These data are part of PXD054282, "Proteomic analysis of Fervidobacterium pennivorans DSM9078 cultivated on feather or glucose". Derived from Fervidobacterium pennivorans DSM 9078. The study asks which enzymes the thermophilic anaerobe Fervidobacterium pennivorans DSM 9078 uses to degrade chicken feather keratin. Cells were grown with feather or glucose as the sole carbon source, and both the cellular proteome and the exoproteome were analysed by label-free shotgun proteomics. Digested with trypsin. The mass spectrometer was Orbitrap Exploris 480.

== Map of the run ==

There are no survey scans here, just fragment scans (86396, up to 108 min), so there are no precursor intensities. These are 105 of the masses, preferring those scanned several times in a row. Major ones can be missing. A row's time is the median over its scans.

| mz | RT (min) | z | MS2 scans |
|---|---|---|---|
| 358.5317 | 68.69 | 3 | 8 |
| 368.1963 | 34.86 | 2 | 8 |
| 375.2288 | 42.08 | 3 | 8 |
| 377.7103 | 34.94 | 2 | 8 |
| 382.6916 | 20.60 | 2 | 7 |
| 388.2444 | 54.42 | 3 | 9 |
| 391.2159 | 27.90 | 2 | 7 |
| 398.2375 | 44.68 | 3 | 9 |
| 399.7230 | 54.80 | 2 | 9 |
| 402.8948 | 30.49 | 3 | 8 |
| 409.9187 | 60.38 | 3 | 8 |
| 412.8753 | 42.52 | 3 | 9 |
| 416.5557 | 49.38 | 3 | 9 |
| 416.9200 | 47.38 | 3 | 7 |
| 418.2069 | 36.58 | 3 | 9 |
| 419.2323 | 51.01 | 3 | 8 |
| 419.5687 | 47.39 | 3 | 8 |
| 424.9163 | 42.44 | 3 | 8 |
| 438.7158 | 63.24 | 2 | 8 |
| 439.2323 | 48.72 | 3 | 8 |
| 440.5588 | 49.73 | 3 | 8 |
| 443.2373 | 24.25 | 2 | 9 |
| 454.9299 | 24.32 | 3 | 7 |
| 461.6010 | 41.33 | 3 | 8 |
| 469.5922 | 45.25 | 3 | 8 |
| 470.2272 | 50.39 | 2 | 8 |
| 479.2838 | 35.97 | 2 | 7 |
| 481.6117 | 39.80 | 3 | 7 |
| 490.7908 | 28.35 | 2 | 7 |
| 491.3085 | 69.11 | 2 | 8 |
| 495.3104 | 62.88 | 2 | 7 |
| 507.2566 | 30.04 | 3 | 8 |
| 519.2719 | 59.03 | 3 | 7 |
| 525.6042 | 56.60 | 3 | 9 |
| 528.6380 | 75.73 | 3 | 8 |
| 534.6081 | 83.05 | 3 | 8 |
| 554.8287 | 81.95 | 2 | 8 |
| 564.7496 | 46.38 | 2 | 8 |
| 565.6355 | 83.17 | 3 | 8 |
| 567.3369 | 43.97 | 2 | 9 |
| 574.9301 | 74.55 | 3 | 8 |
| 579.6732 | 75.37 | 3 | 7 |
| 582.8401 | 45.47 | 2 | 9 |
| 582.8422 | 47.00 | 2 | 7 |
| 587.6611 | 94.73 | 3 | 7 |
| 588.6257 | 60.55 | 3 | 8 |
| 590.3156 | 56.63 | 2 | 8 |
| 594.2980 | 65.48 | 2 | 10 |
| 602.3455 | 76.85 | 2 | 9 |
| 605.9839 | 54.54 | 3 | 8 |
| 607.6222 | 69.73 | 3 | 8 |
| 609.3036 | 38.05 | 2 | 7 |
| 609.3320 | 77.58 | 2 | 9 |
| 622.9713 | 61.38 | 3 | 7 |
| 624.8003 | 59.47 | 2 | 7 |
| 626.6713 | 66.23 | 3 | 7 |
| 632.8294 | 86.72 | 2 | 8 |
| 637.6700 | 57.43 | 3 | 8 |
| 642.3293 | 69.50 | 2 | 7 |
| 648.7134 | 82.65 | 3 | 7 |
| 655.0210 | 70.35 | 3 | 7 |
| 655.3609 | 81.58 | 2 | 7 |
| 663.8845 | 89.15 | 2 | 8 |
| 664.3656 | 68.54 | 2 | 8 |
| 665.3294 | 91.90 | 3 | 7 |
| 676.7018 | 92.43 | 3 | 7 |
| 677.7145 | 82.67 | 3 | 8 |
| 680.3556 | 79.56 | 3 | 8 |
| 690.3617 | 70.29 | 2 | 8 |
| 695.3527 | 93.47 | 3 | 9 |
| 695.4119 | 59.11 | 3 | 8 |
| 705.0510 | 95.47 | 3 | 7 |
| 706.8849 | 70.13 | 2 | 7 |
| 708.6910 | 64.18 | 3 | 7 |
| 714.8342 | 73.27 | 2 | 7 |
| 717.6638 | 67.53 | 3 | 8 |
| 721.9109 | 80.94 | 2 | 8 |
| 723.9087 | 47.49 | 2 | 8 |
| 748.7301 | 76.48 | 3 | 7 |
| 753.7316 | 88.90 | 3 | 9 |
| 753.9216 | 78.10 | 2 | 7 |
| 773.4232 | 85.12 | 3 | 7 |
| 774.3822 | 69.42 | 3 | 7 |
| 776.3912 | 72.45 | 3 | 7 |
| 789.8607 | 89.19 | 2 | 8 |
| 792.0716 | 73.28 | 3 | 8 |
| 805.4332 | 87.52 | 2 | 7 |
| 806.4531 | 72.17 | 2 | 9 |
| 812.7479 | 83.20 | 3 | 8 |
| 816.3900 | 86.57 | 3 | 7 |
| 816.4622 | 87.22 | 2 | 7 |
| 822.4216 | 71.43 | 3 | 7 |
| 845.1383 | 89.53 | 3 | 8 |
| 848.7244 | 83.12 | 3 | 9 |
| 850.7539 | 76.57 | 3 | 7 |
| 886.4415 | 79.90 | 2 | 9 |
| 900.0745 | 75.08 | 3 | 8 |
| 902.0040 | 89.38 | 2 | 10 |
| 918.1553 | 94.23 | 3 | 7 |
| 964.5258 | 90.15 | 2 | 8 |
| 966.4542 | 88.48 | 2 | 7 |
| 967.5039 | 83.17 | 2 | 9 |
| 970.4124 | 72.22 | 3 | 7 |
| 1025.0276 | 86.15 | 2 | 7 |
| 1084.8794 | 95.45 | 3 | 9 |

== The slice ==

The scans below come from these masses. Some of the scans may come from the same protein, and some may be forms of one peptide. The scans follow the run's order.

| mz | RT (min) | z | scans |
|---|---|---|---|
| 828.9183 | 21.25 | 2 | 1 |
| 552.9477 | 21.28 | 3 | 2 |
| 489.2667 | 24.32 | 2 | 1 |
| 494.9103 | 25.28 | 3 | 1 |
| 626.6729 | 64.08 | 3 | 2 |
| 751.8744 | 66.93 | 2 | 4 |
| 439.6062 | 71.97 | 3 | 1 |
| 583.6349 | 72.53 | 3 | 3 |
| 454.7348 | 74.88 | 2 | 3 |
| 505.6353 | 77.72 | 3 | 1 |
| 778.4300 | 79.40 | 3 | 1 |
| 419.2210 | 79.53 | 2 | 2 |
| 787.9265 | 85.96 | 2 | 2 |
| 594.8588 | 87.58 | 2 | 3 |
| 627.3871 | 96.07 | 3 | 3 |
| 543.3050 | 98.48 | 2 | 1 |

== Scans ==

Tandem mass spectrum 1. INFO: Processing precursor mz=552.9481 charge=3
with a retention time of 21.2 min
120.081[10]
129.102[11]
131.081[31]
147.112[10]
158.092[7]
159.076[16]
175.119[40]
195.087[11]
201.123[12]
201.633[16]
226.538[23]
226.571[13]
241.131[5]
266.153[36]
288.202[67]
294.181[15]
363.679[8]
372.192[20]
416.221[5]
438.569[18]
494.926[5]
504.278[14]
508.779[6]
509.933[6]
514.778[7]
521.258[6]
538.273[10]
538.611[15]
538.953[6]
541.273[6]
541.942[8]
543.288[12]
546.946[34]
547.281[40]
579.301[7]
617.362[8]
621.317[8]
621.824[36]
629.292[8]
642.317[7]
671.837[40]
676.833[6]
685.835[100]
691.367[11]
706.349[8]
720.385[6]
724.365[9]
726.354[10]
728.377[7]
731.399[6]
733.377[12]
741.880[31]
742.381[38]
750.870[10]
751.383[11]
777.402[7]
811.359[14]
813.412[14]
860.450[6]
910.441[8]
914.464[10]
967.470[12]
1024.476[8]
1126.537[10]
Annotated peaks:
y1 +R 175.119
y3^2 +AR 201.633
y4^2 +E 266.153
y6^2 +PD 372.192
y9^2 +IAT 514.778
y10^2 +E 579.301
y11^3 +R 438.569
y13^3 +VD 509.933
b5 629.292
b6 +I 742.381
b7 +A 813.412
b8 +T 914.464
b10 +PD 1126.537
y1-NH3 158.092
y6-NH3 726.354
y6-NH3^2 363.679
y12-NH3^2 706.349
b6-H2O 724.365
a2 201.123
prec-H2O^3 546.946
prec-NH3^3 547.281
Proposed peptide: EVDREIATPDEARR 99%
Source protein: 3-keto-5-aminohexanoate cleavage protein (Ferpe_0539, H9UAY4)

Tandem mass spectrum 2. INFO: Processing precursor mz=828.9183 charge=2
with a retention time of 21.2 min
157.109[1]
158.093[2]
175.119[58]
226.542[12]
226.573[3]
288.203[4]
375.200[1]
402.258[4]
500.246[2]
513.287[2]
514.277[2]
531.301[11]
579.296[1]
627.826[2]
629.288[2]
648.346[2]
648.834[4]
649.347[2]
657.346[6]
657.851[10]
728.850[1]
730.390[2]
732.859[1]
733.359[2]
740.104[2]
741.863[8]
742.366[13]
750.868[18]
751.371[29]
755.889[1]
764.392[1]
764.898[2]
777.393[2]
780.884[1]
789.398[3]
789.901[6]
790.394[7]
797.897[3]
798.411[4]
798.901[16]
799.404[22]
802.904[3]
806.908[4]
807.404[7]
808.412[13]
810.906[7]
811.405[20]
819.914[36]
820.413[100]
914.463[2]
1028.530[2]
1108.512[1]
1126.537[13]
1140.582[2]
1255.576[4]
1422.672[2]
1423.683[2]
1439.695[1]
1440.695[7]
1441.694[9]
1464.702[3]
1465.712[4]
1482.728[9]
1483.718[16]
Same neutral mass as scan 1, in a different charge state and at about the same time. Recurring here: that scan's b5, b6, b8, b10, y1 and y10^2.
Annotated peaks:
y1 +R 175.119
y3 +AR 402.258
y4 +E 531.301
y9 1028.530
y10^2 +E 579.296
y11^2 +R 657.346
y13^2 +VD 764.392
b4 500.246
b5 +E 629.288
b6 +I 742.366
b8 +AT 914.463
b10 +PD 1126.537
b11 +E 1255.576
b13 +AR 1482.728
b13^2 741.863
y1-H2O 157.109
y1-NH3 158.093
y4-H2O 513.287
y4-NH3 514.277
y10-NH3 1140.582
y11-H2O^2 648.346
y11-NH3^2 648.834
y13-NH3^2 755.889
b10-H2O 1108.512
b13-H2O 1464.702
b13-NH3 1465.712
b13-H2O^2 732.859
b13-NH3^2 733.359
prec-H2O^2 819.914
prec-NH3^2 820.413
y13^2 13C 764.898
b13 13C 1483.718
Proposed peptide: EVDREIATPDEARR 99%
Source protein: 3-keto-5-aminohexanoate cleavage protein (Ferpe_0539, H9UAY4)

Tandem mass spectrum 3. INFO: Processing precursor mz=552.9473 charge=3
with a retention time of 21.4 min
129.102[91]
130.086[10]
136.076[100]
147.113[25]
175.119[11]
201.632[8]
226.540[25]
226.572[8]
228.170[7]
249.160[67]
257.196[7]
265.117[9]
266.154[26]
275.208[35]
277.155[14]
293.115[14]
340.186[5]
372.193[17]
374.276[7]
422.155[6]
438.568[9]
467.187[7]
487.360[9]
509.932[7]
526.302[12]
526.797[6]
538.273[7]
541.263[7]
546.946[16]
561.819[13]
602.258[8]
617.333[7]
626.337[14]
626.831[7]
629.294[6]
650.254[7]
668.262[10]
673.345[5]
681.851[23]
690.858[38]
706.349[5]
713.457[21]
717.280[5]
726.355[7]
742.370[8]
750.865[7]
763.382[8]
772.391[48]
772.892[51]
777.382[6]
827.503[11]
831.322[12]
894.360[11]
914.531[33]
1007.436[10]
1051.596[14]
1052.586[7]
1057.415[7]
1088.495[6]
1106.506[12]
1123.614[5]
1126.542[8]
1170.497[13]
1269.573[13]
Same neutral mass as scan 2, in a different charge state and at about the same time. Shared peaks include scan 2's b5, b6, b10 and y1.
Annotated peaks:
y1 +R 175.119
y3^2 +AR 201.632
y4^2 +E 266.154
y6^2 +PD 372.193
y11^3 438.568
y13^3 +VD 509.932
b5 629.294
b6 +I 742.370
b10 1126.542
y6-NH3 726.355
y12-NH3^2 706.349
prec-H2O^3 546.946
Proposed peptide: EVDREIATPDEARR 90%
Source protein: 3-keto-5-aminohexanoate cleavage protein (Ferpe_0539, H9UAY4)
Probable second peptide in the scan: IYEEAHSNPELVKK [z=3] - y1 147.113, y2 275.208, b2 277.155, y3 374.276, y4 487.360, y6 713.457, y7 827.503, y8 914.531, y9 1051.596

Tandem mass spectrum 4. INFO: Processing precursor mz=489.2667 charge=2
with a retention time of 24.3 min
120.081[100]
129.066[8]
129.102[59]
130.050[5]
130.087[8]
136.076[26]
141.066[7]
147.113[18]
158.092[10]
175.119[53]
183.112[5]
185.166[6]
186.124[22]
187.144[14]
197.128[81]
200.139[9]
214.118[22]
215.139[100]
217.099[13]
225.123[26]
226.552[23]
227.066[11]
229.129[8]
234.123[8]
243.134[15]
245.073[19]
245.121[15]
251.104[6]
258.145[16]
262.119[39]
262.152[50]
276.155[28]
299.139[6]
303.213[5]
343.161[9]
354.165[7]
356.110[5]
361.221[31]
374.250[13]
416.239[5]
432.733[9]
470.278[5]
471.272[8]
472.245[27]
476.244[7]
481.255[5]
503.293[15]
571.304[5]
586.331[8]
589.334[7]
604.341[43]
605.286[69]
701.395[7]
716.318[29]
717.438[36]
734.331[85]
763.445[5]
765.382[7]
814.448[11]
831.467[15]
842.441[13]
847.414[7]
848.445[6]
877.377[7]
Annotated peaks: -
Proposed peptide: not identified

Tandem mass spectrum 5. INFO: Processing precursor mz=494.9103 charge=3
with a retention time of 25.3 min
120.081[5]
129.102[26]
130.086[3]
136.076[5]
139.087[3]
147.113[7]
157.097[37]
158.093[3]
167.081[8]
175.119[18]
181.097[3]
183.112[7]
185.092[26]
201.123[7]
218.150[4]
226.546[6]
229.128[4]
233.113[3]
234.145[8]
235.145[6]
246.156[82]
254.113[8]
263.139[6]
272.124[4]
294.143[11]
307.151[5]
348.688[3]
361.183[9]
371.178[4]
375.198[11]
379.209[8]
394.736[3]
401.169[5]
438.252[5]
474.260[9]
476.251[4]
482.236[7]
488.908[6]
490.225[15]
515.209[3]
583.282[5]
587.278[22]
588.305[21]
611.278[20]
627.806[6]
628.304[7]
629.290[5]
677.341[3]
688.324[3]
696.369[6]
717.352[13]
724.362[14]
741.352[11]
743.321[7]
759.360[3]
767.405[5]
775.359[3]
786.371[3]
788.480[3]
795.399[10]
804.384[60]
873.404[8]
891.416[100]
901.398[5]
Annotated peaks:
y1 +R 175.119
y2 +A 246.156
y3 +E 375.198
y4 +D 490.225
y5 +P 587.278
y5^2 294.143
y6 +T 688.324
y7 +A 759.360
y11^2 627.806
y12^2 +V 677.341
b4 482.236
b5 +E 611.278
b6 +I 724.362
b7 +A 795.399
y1-NH3 158.093
y2-NH3 229.128
y7-H2O 741.352
y7-H2O^2 371.178
a2 201.123
a5 583.282
a6 696.369
a7 767.405
prec-H2O^3 488.908
y11^2 13C 628.304
Proposed peptide: EVD(-h2o)REIATPDEAR 40% or EVDRE(-h2o)IATPDEAR 25% or EVDREIAT(-h2o)PDEAR 15%
Too few site-determining ions to place the modification firmly.
Source protein: 3-keto-5-aminohexanoate cleavage protein (Ferpe_0539, H9UAY4), if the peptide is right

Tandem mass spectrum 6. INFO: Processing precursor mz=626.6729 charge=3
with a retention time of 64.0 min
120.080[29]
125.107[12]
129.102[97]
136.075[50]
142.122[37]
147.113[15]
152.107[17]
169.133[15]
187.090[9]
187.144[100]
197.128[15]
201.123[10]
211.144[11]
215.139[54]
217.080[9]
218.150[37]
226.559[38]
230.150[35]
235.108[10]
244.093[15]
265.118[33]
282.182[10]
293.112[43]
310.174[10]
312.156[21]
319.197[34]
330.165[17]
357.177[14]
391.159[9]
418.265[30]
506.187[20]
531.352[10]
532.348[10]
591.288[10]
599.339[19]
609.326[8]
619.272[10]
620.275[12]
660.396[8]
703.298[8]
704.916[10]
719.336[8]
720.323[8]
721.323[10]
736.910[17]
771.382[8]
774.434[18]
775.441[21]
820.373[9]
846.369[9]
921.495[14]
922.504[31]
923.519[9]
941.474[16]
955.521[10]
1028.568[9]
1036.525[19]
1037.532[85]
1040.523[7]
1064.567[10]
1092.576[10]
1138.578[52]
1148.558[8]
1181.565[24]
Annotated peaks:
y7 771.382
y9 +AI 955.521
y10 +H 1092.576
y14^2 736.910
b2 +YE 293.112
y10-CH4SO 1028.568
y14-CH4SO^2 704.916
a2 265.118
Y immonium 136.075
Proposed peptide: YELPLAVHAIVM(ox)GGHVR 90%
Source protein: 3-keto-5-aminohexanoate cleavage protein (Ferpe_0539, H9UAY4)

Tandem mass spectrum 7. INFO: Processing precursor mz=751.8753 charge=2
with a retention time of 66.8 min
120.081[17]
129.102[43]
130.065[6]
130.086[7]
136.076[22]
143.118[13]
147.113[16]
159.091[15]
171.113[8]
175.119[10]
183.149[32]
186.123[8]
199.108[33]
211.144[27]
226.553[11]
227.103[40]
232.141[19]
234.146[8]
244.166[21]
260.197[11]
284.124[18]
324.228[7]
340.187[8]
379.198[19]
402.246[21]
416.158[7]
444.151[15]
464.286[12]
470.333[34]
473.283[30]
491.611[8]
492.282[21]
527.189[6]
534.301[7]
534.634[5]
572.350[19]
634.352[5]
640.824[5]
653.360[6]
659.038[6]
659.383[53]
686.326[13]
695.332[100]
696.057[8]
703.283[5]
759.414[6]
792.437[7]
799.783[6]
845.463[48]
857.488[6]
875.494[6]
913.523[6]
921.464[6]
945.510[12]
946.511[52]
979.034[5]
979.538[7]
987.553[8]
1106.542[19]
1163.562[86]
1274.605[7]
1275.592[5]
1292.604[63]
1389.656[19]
Annotated peaks:
y1 +R 175.119
y2 +G 232.141
y4 +GI 402.246
y5 +A 473.283
y6 +V 572.350
y7 +S 659.383
y8 +W 845.463
y9 +T 946.511
y10 +C(cam) 1106.542
y11 +G 1163.562
y12 +E 1292.604
y13 +P 1389.656
y13^2 695.332
b2 +IP 211.144
b3 +E 340.187
y12-H2O 1274.605
y13-H2O^2 686.326
b4-H2O 379.198
a2 183.149
internal VA-CO 143.118
internal VA 171.113
internal PE-CO 199.108
internal PE 227.103
internal PEG 284.124
internal PEGC(cam) 444.151
W immonium 159.091
Proposed peptide: IPEGC(cam)TWSVAGIGR 99%
Source protein: 3-keto-5-aminohexanoate cleavage protein (Ferpe_0539, H9UAY4)

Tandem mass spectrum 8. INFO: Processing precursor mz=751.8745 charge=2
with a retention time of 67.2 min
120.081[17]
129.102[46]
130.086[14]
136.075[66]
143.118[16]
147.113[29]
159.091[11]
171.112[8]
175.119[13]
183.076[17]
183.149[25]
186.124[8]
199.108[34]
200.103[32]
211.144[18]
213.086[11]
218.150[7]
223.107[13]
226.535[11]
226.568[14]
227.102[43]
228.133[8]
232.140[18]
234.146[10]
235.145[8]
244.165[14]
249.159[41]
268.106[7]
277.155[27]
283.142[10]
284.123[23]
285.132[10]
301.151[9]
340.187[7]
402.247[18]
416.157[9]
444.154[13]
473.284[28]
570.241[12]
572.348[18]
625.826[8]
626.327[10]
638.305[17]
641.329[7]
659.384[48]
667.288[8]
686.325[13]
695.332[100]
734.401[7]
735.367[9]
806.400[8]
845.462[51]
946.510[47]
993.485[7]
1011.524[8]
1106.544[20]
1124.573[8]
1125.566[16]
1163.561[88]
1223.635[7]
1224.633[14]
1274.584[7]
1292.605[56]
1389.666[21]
Same precursor as scan 7 and at about the same time. Recurring here: that scan's y7, y8, y9, y10, y11, y12, y13 and y13^2.
Annotated peaks:
y1 +R 175.119
y2 +G 232.140
y4 +GI 402.247
y5 +A 473.284
y6 +V 572.348
y7 +S 659.384
y8 +W 845.462
y9 +T 946.510
y10 +C(cam) 1106.544
y11 +G 1163.561
y12 +E 1292.605
y13 +P 1389.666
y13^2 695.332
b2 +IP 211.144
b3 +E 340.187
y12-H2O 1274.584
y13-H2O^2 686.325
a2 183.149
internal VA-CO 143.118
internal VA 171.112
internal PE-CO 199.108
internal PE 227.102
internal VAG 228.133
internal PEG 284.123
internal PEGC(cam) 444.154
W immonium 159.091
Proposed peptide: IPEGC(cam)TWSVAGIGR 99%
Source protein: 3-keto-5-aminohexanoate cleavage protein (Ferpe_0539, H9UAY4)

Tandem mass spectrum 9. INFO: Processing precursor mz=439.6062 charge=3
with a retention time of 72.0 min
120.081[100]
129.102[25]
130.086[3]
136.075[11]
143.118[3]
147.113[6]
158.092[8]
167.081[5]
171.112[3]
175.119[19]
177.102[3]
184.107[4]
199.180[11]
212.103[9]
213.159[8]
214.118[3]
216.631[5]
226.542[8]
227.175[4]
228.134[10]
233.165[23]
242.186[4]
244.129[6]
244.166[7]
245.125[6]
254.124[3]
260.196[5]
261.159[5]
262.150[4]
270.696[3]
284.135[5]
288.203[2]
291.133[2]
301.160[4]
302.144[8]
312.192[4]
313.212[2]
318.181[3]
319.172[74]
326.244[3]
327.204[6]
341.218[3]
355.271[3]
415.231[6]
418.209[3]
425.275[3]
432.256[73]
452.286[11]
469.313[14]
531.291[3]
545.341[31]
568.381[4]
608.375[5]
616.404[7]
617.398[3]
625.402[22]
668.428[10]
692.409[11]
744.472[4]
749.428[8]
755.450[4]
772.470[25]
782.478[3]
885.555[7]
Annotated peaks:
y1 +R 175.119
y2 +S 262.150
y3 +G 319.172
y4 +I 432.256
y4^2 216.631
y5 +L 545.341
y6 +F 692.409
y7 +G 749.428
b2 +KL 242.186
b3 +I 355.271
b4 +N 469.313
b5 +V 568.381
b6 +G 625.402
b7 +F 772.470
b8 +L 885.555
y1-NH3 158.092
y2-NH3 245.125
y3-H2O 301.160
y3-NH3 302.144
y4-NH3 415.231
b4-NH3 452.286
b6-NH3 608.375
b7-NH3 755.450
a7 744.472
internal IG-CO 143.118
internal IG 171.112
internal LI-CO 199.180
internal NV 214.118
internal LI 227.175
internal IN 228.134
internal FL-CO 233.165
internal FL 261.159
internal GFL 318.181
internal INV 327.204
internal LIN 341.218
internal NVGF 418.209
F immonium 120.081
Proposed peptide: KLINVGFLIGSR 99%
Source protein: Glycosyltransferase (Ferpe_1860, H9UEG7)

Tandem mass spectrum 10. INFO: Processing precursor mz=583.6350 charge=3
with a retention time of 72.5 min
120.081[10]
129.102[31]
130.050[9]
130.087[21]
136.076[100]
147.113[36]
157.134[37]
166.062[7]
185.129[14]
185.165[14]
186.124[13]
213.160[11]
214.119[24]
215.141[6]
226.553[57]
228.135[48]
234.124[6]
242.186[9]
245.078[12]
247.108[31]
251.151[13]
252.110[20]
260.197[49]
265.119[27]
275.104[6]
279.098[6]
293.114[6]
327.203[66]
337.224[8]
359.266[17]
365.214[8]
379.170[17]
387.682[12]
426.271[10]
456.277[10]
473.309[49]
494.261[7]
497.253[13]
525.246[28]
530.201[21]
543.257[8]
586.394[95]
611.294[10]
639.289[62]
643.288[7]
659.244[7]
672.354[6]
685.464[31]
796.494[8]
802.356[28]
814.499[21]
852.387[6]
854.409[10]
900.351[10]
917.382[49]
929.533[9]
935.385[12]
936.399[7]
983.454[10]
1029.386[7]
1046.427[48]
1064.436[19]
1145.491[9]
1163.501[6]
Annotated peaks:
y1 +K 147.113
y2 +L 260.197
y3 +V 359.266
y4 +N 473.309
y5 +I 586.394
y6 +V 685.464
y7 +E 814.499
y8 +D 929.533
y11^2 +HNY 672.354
b2 +EY 293.114
b4 +IH 543.257
b7 +NYD 935.385
b8 +E 1064.436
b9 +V 1163.501
y1-H2O 129.102
y1-NH3 130.087
y2-H2O 242.186
y7-H2O 796.494
b2-H2O 275.104
b4-H2O 525.246
b5-H2O 639.289
b6-H2O 802.356
b7-H2O 917.382
b8-H2O 1046.427
b9-H2O 1145.491
a2 265.119
internal VI-CO 185.165
internal NV-CO 186.124
internal VI 213.160
internal NV 214.119
internal IN 228.135
internal DE 245.078
internal IH 251.151
internal HN 252.110
internal YD 279.098
internal VIN 327.203
internal VINV 426.271
internal HNYD 530.201
Y immonium 136.076
Proposed peptide: EYIHNYDEVINVLK 99%
Source protein: Glycosyltransferase (Ferpe_1860, H9UEG7)

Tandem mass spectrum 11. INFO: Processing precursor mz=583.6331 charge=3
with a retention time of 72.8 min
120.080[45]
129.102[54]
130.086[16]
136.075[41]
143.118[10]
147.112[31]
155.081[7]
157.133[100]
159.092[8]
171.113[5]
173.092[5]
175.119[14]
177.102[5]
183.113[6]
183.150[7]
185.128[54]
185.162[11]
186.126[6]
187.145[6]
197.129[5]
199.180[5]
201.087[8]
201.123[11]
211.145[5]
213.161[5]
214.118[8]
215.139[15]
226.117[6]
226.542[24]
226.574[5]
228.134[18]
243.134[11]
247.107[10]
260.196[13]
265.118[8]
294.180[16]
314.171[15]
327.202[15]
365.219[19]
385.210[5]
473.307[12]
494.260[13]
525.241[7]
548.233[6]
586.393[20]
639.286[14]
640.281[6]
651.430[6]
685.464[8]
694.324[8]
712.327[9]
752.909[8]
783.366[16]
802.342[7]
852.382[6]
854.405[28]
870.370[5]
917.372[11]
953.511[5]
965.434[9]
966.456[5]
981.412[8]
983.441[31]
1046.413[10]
The same precursor as scan 10 and at about the same time. Shared peaks include scan 10's y1, y2, y4, y5 and y6.
Annotated peaks:
y1 +K 147.112
y2 +L 260.196
y4 +NV 473.307
y5 +I 586.393
y6 +V 685.464
y1-H2O 129.102
y1-NH3 130.086
b4-H2O 525.241
b5-H2O 639.286
b7-H2O 917.372
b8-H2O 1046.413
a2 265.118
internal VIN 327.202
Y immonium 136.075
Proposed peptide: EYIHNYDEVINVLK 90%
Source protein: Glycosyltransferase (Ferpe_1860, H9UEG7)

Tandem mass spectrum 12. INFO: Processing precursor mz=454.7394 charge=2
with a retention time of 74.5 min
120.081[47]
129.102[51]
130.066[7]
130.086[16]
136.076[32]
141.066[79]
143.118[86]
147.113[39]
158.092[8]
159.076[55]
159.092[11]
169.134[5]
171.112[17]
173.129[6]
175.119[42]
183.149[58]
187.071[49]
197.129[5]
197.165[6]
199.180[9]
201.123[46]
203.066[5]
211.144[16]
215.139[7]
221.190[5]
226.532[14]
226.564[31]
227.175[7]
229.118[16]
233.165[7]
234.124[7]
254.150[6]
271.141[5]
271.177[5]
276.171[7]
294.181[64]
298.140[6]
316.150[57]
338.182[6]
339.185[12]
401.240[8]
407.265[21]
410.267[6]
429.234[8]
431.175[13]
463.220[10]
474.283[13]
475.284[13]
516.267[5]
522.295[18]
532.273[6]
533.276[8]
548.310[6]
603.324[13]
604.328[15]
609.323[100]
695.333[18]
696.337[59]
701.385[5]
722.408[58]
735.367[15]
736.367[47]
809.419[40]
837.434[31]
Annotated peaks:
y1 +K 147.113
y2 +F 294.181
y3 +L 407.265
y4 +D 522.295
y5 +S 609.323
y6 +I 722.408
y7 +D 837.434
b2 +AD 187.071
y1-H2O 129.102
y1-NH3 130.086
y2-H2O 276.171
a2 159.076
internal DIS-H2O 298.140
internal DIS 316.150
internal ISDL 429.234
internal DISD 431.175
internal SDLF 463.220
F immonium 120.081
Proposed peptide: ADISDLFK 99%
Source protein: Glycosyltransferase (Ferpe_1860, H9UEG7)

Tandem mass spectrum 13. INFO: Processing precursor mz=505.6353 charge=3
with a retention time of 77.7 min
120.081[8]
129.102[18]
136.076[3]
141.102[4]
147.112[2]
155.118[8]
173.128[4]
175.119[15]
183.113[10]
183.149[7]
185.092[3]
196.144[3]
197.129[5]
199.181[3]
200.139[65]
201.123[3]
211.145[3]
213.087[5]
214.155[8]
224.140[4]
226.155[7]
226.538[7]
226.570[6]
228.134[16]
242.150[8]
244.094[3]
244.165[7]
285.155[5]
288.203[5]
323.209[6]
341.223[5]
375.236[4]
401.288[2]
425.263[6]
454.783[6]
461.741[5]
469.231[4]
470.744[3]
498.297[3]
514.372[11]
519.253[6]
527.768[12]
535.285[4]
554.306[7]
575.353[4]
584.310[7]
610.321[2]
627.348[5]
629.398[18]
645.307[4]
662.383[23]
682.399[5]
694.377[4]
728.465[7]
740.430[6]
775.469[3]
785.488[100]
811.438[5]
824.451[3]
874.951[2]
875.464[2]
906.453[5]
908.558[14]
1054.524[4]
Annotated peaks:
y1 +R 175.119
y3 +VT 375.236
y5 +SL 575.353
y6 +S 662.383
y7 +I 775.469
b6 627.348
b7 +L 740.430
b3-H2O^2 141.102
b6-NH3 610.321
Proposed peptide: GKIDVNLISSLVTR 90%
Source protein: Uncharacterized protein (Ferpe_0495, H9UAU0)

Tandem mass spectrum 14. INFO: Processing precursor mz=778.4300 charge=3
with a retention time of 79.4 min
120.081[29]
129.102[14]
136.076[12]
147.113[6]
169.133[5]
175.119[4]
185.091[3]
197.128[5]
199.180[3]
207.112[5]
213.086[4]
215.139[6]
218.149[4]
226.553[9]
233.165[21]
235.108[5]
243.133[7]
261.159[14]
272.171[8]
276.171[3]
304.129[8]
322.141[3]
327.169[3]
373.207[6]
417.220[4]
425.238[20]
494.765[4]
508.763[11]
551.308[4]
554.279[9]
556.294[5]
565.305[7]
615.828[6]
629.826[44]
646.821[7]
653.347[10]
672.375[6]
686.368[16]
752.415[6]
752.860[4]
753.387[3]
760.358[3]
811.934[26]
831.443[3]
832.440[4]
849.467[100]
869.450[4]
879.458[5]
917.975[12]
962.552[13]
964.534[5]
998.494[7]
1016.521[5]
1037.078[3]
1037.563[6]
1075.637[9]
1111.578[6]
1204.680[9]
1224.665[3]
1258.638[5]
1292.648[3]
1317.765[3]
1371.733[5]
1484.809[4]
Annotated peaks:
y1 +R 175.119
y4 +NAG 417.220
y5 +H 554.279
y6 +V 653.347
y7 +V 752.415
y8 +P 849.467
y8^2 425.238
y9 +I 962.552
y10 +I 1075.637
y11 +E 1204.680
y12 +L 1317.765
b2 +FL 261.159
b7 879.458
b8 +H 1016.521
b8^2 508.763
b9^2 +L 565.305
b10 +E 1258.638
b10^2 629.826
b11 +I 1371.733
b11^2 686.368
b12 +I 1484.809
y8-NH3 832.440
b9-H2O^2 556.294
a2 233.165
internal PV-CO 169.133
internal PV 197.128
internal LE-CO 215.139
internal LE 243.133
internal FK 276.171
F immonium 120.081
Proposed peptide: FLFKDIDHLEIIPVVHNAGR 99%
Source protein: Glycosyltransferase (Ferpe_1860, H9UEG7)

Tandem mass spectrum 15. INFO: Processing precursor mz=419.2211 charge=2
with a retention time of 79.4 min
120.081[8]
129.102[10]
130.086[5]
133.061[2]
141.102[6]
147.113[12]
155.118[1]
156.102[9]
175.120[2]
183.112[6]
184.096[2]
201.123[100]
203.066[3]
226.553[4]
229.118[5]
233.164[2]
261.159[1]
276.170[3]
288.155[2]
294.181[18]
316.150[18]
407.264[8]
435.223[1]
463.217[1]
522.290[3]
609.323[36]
Compared with scan 12, the neutral mass is about 71.04 Da lighter. The peaks in common include that scan's y1, y2, y3, y4 and y5.
Annotated peaks:
y1 +K 147.113
y2 +F 294.181
y3 +L 407.264
y4 +D 522.290
y5 +S 609.323
b2 +DI 229.118
b3 +S 316.150
y1-H2O 129.102
y1-NH3 130.086
y2-H2O 276.170
a2 201.123
a3 288.155
internal SD 203.066
internal LF-CO 233.164
internal LF 261.159
internal SDLF 463.217
F immonium 120.081
Proposed peptide: DISDLFK 99%
Source protein: Glycosyltransferase (Ferpe_1860, H9UEG7)

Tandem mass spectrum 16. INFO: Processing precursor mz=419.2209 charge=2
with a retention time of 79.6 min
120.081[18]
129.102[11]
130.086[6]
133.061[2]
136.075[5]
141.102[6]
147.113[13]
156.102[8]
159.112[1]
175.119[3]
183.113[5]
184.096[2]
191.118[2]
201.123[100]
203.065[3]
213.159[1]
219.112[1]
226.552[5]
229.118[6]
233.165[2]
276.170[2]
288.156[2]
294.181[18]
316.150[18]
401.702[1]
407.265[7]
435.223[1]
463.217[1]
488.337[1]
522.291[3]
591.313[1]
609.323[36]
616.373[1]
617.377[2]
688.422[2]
The same precursor as scan 15 and at about the same time. Shared peaks include scan 15's b2, b3, y1, y2, y3, y4 and y5.
Annotated peaks:
y1 +K 147.113
y2 +F 294.181
y3 +L 407.265
y4 +D 522.291
y5 +S 609.323
b2 +DI 229.118
b3 +S 316.150
y1-H2O 129.102
y1-NH3 130.086
y2-H2O 276.170
y5-H2O 591.313
a2 201.123
a3 288.156
internal SD 203.065
internal SDLF 463.217
F immonium 120.081
Proposed peptide: DISDLFK 99%
Source protein: Glycosyltransferase (Ferpe_1860, H9UEG7)

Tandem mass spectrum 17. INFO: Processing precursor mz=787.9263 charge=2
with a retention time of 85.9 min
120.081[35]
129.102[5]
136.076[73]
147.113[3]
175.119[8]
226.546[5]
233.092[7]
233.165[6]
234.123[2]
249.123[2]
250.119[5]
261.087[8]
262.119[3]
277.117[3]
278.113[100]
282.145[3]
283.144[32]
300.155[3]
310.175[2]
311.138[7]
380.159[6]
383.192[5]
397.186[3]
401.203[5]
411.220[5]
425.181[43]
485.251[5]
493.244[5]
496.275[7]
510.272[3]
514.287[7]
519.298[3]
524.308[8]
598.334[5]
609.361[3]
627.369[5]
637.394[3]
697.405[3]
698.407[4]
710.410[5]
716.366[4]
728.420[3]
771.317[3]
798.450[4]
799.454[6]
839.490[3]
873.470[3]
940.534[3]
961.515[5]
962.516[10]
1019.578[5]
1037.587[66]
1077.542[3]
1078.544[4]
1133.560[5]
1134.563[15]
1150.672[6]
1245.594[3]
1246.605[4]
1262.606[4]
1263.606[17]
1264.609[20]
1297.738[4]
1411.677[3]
Annotated peaks:
y1 +K 147.113
y2 +Y 310.175
y3 +T 411.220
y4 +L 524.308
y5 +I 637.394
y7 +TT 839.490
y8 +T 940.534
y9 +P 1037.587
y9^2 519.298
y10 +I 1150.672
y11 +F 1297.738
b2 +YN 278.113
b3 +F 425.181
y1-H2O 129.102
y9-H2O 1019.578
b2-NH3 261.087
a2 250.119
a3 397.186
internal NF-CO 234.123
internal NF 262.119
internal PTT-H2O 282.145
internal PTT 300.155
internal PTTT 401.203
internal PTTTI 514.287
internal PTTTIL 627.369
F immonium 120.081
Y immonium 136.076
Proposed peptide: YNFIPTTTILTYK 99%
Source protein: Glycosyltransferase (Ferpe_1860, H9UEG7)
Probable second peptide in the scan: YFEGDYTVIYFR [z=2] - y1 175.119, b2 311.138, y3 485.251, y4 598.334, y5 697.405, y6 798.450, y7 961.515, y9 1133.560, y10 1262.606

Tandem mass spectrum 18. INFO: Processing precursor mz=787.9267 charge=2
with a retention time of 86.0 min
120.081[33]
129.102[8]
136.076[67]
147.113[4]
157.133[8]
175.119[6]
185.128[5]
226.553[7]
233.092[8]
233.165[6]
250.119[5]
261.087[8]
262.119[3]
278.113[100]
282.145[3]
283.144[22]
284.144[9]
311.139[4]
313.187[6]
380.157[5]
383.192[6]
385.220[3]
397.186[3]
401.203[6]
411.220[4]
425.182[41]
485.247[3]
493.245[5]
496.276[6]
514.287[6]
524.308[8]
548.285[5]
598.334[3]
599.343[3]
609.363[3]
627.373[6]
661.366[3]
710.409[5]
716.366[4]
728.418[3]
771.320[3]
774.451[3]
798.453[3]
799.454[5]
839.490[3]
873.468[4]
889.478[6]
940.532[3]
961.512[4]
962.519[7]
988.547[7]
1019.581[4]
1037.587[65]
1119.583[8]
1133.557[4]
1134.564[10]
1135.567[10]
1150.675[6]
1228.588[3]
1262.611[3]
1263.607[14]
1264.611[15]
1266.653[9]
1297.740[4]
The same precursor as scan 17 and at about the same time. Recurring here: scan 17's y1, y3, y4, y7, y8, y9, y10 and y11.
Annotated peaks:
y1 +K 147.113
y3 +TY 411.220
y4 +L 524.308
y7 +TTI 839.490
y8 +T 940.532
y9 +P 1037.587
y10 +I 1150.675
y11 +F 1297.740
b2 +YN 278.113
b3 +F 425.182
y1-H2O 129.102
y9-H2O 1019.581
b2-NH3 261.087
a2 250.119
a3 397.186
internal NF 262.119
internal PTTT 401.203
internal PTTTI 514.287
internal PTTTIL 627.373
F immonium 120.081
Y immonium 136.076
Proposed peptide: YNFIPTTTILTYK 99%
Source protein: Glycosyltransferase (Ferpe_1860, H9UEG7)
Probable second peptide in the scan: YFEGDYTVIYFR [z=2] - y1 175.119, b2 311.139, y3 485.247, y4 598.334, y6 798.453, y7 961.512, y9 1133.557, y10 1262.611

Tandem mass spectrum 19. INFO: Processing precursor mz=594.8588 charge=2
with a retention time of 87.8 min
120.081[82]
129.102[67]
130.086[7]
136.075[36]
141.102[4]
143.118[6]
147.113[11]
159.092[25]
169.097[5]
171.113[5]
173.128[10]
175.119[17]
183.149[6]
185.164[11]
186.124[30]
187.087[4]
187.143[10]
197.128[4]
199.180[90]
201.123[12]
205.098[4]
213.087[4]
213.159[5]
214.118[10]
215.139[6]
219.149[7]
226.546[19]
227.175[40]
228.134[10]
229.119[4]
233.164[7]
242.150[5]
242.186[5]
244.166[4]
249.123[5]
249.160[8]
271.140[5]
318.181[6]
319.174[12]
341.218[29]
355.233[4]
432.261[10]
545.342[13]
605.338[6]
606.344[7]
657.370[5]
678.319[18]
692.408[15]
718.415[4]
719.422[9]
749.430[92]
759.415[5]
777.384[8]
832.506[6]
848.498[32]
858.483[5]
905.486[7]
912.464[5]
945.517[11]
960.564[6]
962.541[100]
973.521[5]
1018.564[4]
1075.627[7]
Compared with scan 9, this peptide measures about 128.09 Da lighter. Shared peaks include that scan's y1, y3, y4, y5, y6 and y7. Shifted by that mass: that scan's b3 to 227.175 (b2 here), b4 to 341.218 (b3 here).
Annotated peaks:
y1 +R 175.119
y3 +GS 319.174
y4 +I 432.261
y5 +L 545.342
y6 +F 692.408
y7 +G 749.430
y8 +V 848.498
y9 +N 962.541
y10 +I 1075.627
b2 +LI 227.175
b3 +N 341.218
y9-NH3 945.517
a2 199.180
internal IG-CO 143.118
internal IG 171.113
internal NV-CO 186.124
internal GF 205.098
internal NV 214.118
internal IN 228.134
internal NVG 271.140
internal GFL 318.181
F immonium 120.081
Proposed peptide: LINVGFLIGSR 99%
Source protein: Glycosyltransferase (Ferpe_1860, H9UEG7)

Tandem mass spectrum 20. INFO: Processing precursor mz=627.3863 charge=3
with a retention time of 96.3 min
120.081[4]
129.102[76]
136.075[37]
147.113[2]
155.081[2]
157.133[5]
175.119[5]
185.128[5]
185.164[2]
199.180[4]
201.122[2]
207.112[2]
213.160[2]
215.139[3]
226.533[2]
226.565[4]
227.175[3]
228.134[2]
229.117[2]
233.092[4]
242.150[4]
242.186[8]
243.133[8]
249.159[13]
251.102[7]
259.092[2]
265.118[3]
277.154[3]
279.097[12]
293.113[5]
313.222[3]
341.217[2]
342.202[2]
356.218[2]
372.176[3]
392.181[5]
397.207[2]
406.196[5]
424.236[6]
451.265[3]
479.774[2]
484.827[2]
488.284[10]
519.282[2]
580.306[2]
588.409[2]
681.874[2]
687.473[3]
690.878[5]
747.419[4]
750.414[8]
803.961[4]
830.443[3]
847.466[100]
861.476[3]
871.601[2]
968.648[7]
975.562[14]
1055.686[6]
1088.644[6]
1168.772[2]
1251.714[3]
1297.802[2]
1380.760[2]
Annotated peaks:
y1 +K 147.113
y5 588.409
y6 +V 687.473
y8 +AI 871.601
y9 +P 968.648
y9^2 484.827
y10 +S 1055.686
y11 +I 1168.772
y12 +E 1297.802
b2 +IA 185.128
b3 +G 242.150
b4 +V 341.217
y1-H2O 129.102
a2 157.133
a4 313.222
Proposed peptide: IAGVIEEISPAIVSLIKK 90%
Source protein: Glycosyltransferase (Ferpe_1860, H9UEG7)

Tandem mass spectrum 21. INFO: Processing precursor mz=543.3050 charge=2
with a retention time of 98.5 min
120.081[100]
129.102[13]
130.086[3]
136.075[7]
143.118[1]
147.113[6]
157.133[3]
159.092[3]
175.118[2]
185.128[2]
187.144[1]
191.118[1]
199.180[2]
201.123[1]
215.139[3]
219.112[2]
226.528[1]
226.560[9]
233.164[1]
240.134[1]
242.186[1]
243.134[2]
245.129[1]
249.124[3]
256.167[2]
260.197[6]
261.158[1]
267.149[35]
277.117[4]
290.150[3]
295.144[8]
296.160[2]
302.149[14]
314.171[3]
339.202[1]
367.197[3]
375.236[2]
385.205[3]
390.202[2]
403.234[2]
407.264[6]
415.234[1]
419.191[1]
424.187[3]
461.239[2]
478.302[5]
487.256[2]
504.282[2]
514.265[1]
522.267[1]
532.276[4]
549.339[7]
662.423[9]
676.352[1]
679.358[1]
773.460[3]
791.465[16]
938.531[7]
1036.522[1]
Annotated peaks:
y1 +K 147.113
y2 +L 260.197
y3 +F 407.264
y4 +A 478.302
y5 +A 549.339
y6 +L 662.423
y7 +E 791.465
y8 +F 938.531
b2 +FF 295.144
b3 +E 424.187
y1-H2O 129.102
y1-NH3 130.086
y2-H2O 242.186
y7-H2O 773.460
a2 267.149
internal LA-CO 157.133
internal LA 185.128
internal AF-CO 191.118
internal EL-CO 215.139
internal AF 219.112
internal FL-CO 233.164
internal EL 243.134
internal FE-CO 249.124
internal LAA 256.167
internal FL 261.158
internal FE 277.117
internal AAF 290.150
internal ELA-H2O 296.160
internal ELA 314.171
internal ELAA 385.205
internal FEL 390.202
internal LAAF 403.234
internal FELA 461.239
F immonium 120.081
Proposed peptide: FFELAAFLK 99%
Source protein: Glycosyltransferase (Ferpe_1860, H9UEG7)

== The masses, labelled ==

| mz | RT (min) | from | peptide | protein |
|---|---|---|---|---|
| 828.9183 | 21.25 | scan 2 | EVDREIATPDEARR | 3-keto-5-aminohexanoate cleavage protein (H9UAY4) |
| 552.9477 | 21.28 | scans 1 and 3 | EVDREIATPDEARR | 3-keto-5-aminohexanoate cleavage protein (H9UAY4) |
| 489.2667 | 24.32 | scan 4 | unknown | - |
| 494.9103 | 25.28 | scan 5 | EVD(-h2o)REIATPDEAR (only a guess) | 3-keto-5-aminohexanoate cleavage protein (H9UAY4), if the peptide is right |
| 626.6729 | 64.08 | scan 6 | YELPLAVHAIVM(ox)GGHVR | 3-keto-5-aminohexanoate cleavage protein (H9UAY4) |
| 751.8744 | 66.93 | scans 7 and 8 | IPEGC(cam)TWSVAGIGR | 3-keto-5-aminohexanoate cleavage protein (H9UAY4) |
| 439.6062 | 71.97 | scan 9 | KLINVGFLIGSR | Glycosyltransferase (H9UEG7) |
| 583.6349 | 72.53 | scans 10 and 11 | EYIHNYDEVINVLK | Glycosyltransferase (H9UEG7) |
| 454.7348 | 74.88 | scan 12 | ADISDLFK | Glycosyltransferase (H9UEG7) |
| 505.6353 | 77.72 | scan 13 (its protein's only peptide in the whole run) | GKIDVNLISSLVTR | Uncharacterized protein (H9UAU0) (rests on one peptide) |
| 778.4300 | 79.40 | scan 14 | FLFKDIDHLEIIPVVHNAGR | Glycosyltransferase (H9UEG7) |
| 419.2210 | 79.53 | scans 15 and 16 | DISDLFK | Glycosyltransferase (H9UEG7) |
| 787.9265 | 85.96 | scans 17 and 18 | YNFIPTTTILTYK | Glycosyltransferase (H9UEG7) |
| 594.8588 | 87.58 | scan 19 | LINVGFLIGSR | Glycosyltransferase (H9UEG7) |
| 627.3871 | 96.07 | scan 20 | IAGVIEEISPAIVSLIKK | Glycosyltransferase (H9UEG7) |
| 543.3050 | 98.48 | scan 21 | FFELAAFLK | Glycosyltransferase (H9UEG7) |

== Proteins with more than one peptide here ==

- Scans 1, 2, 3, 6, 7 and 8: 3 peptides of 3-keto-5-aminohexanoate cleavage protein (Ferpe_0539, H9UAY4). These scans cover residues 191-221 and 252-265 of its 272 residues. Scan 5 may belong here too.
- Scans 9, 10, 11, 12, 14, 15, 16, 17, 18, 19, 20 and 21: 9 peptides of Glycosyltransferase (Ferpe_1860, H9UEG7). These scans cover residues 76-84, 104-111, 116-147, 150-161, 204-216 and 222-241 of its 281 residues.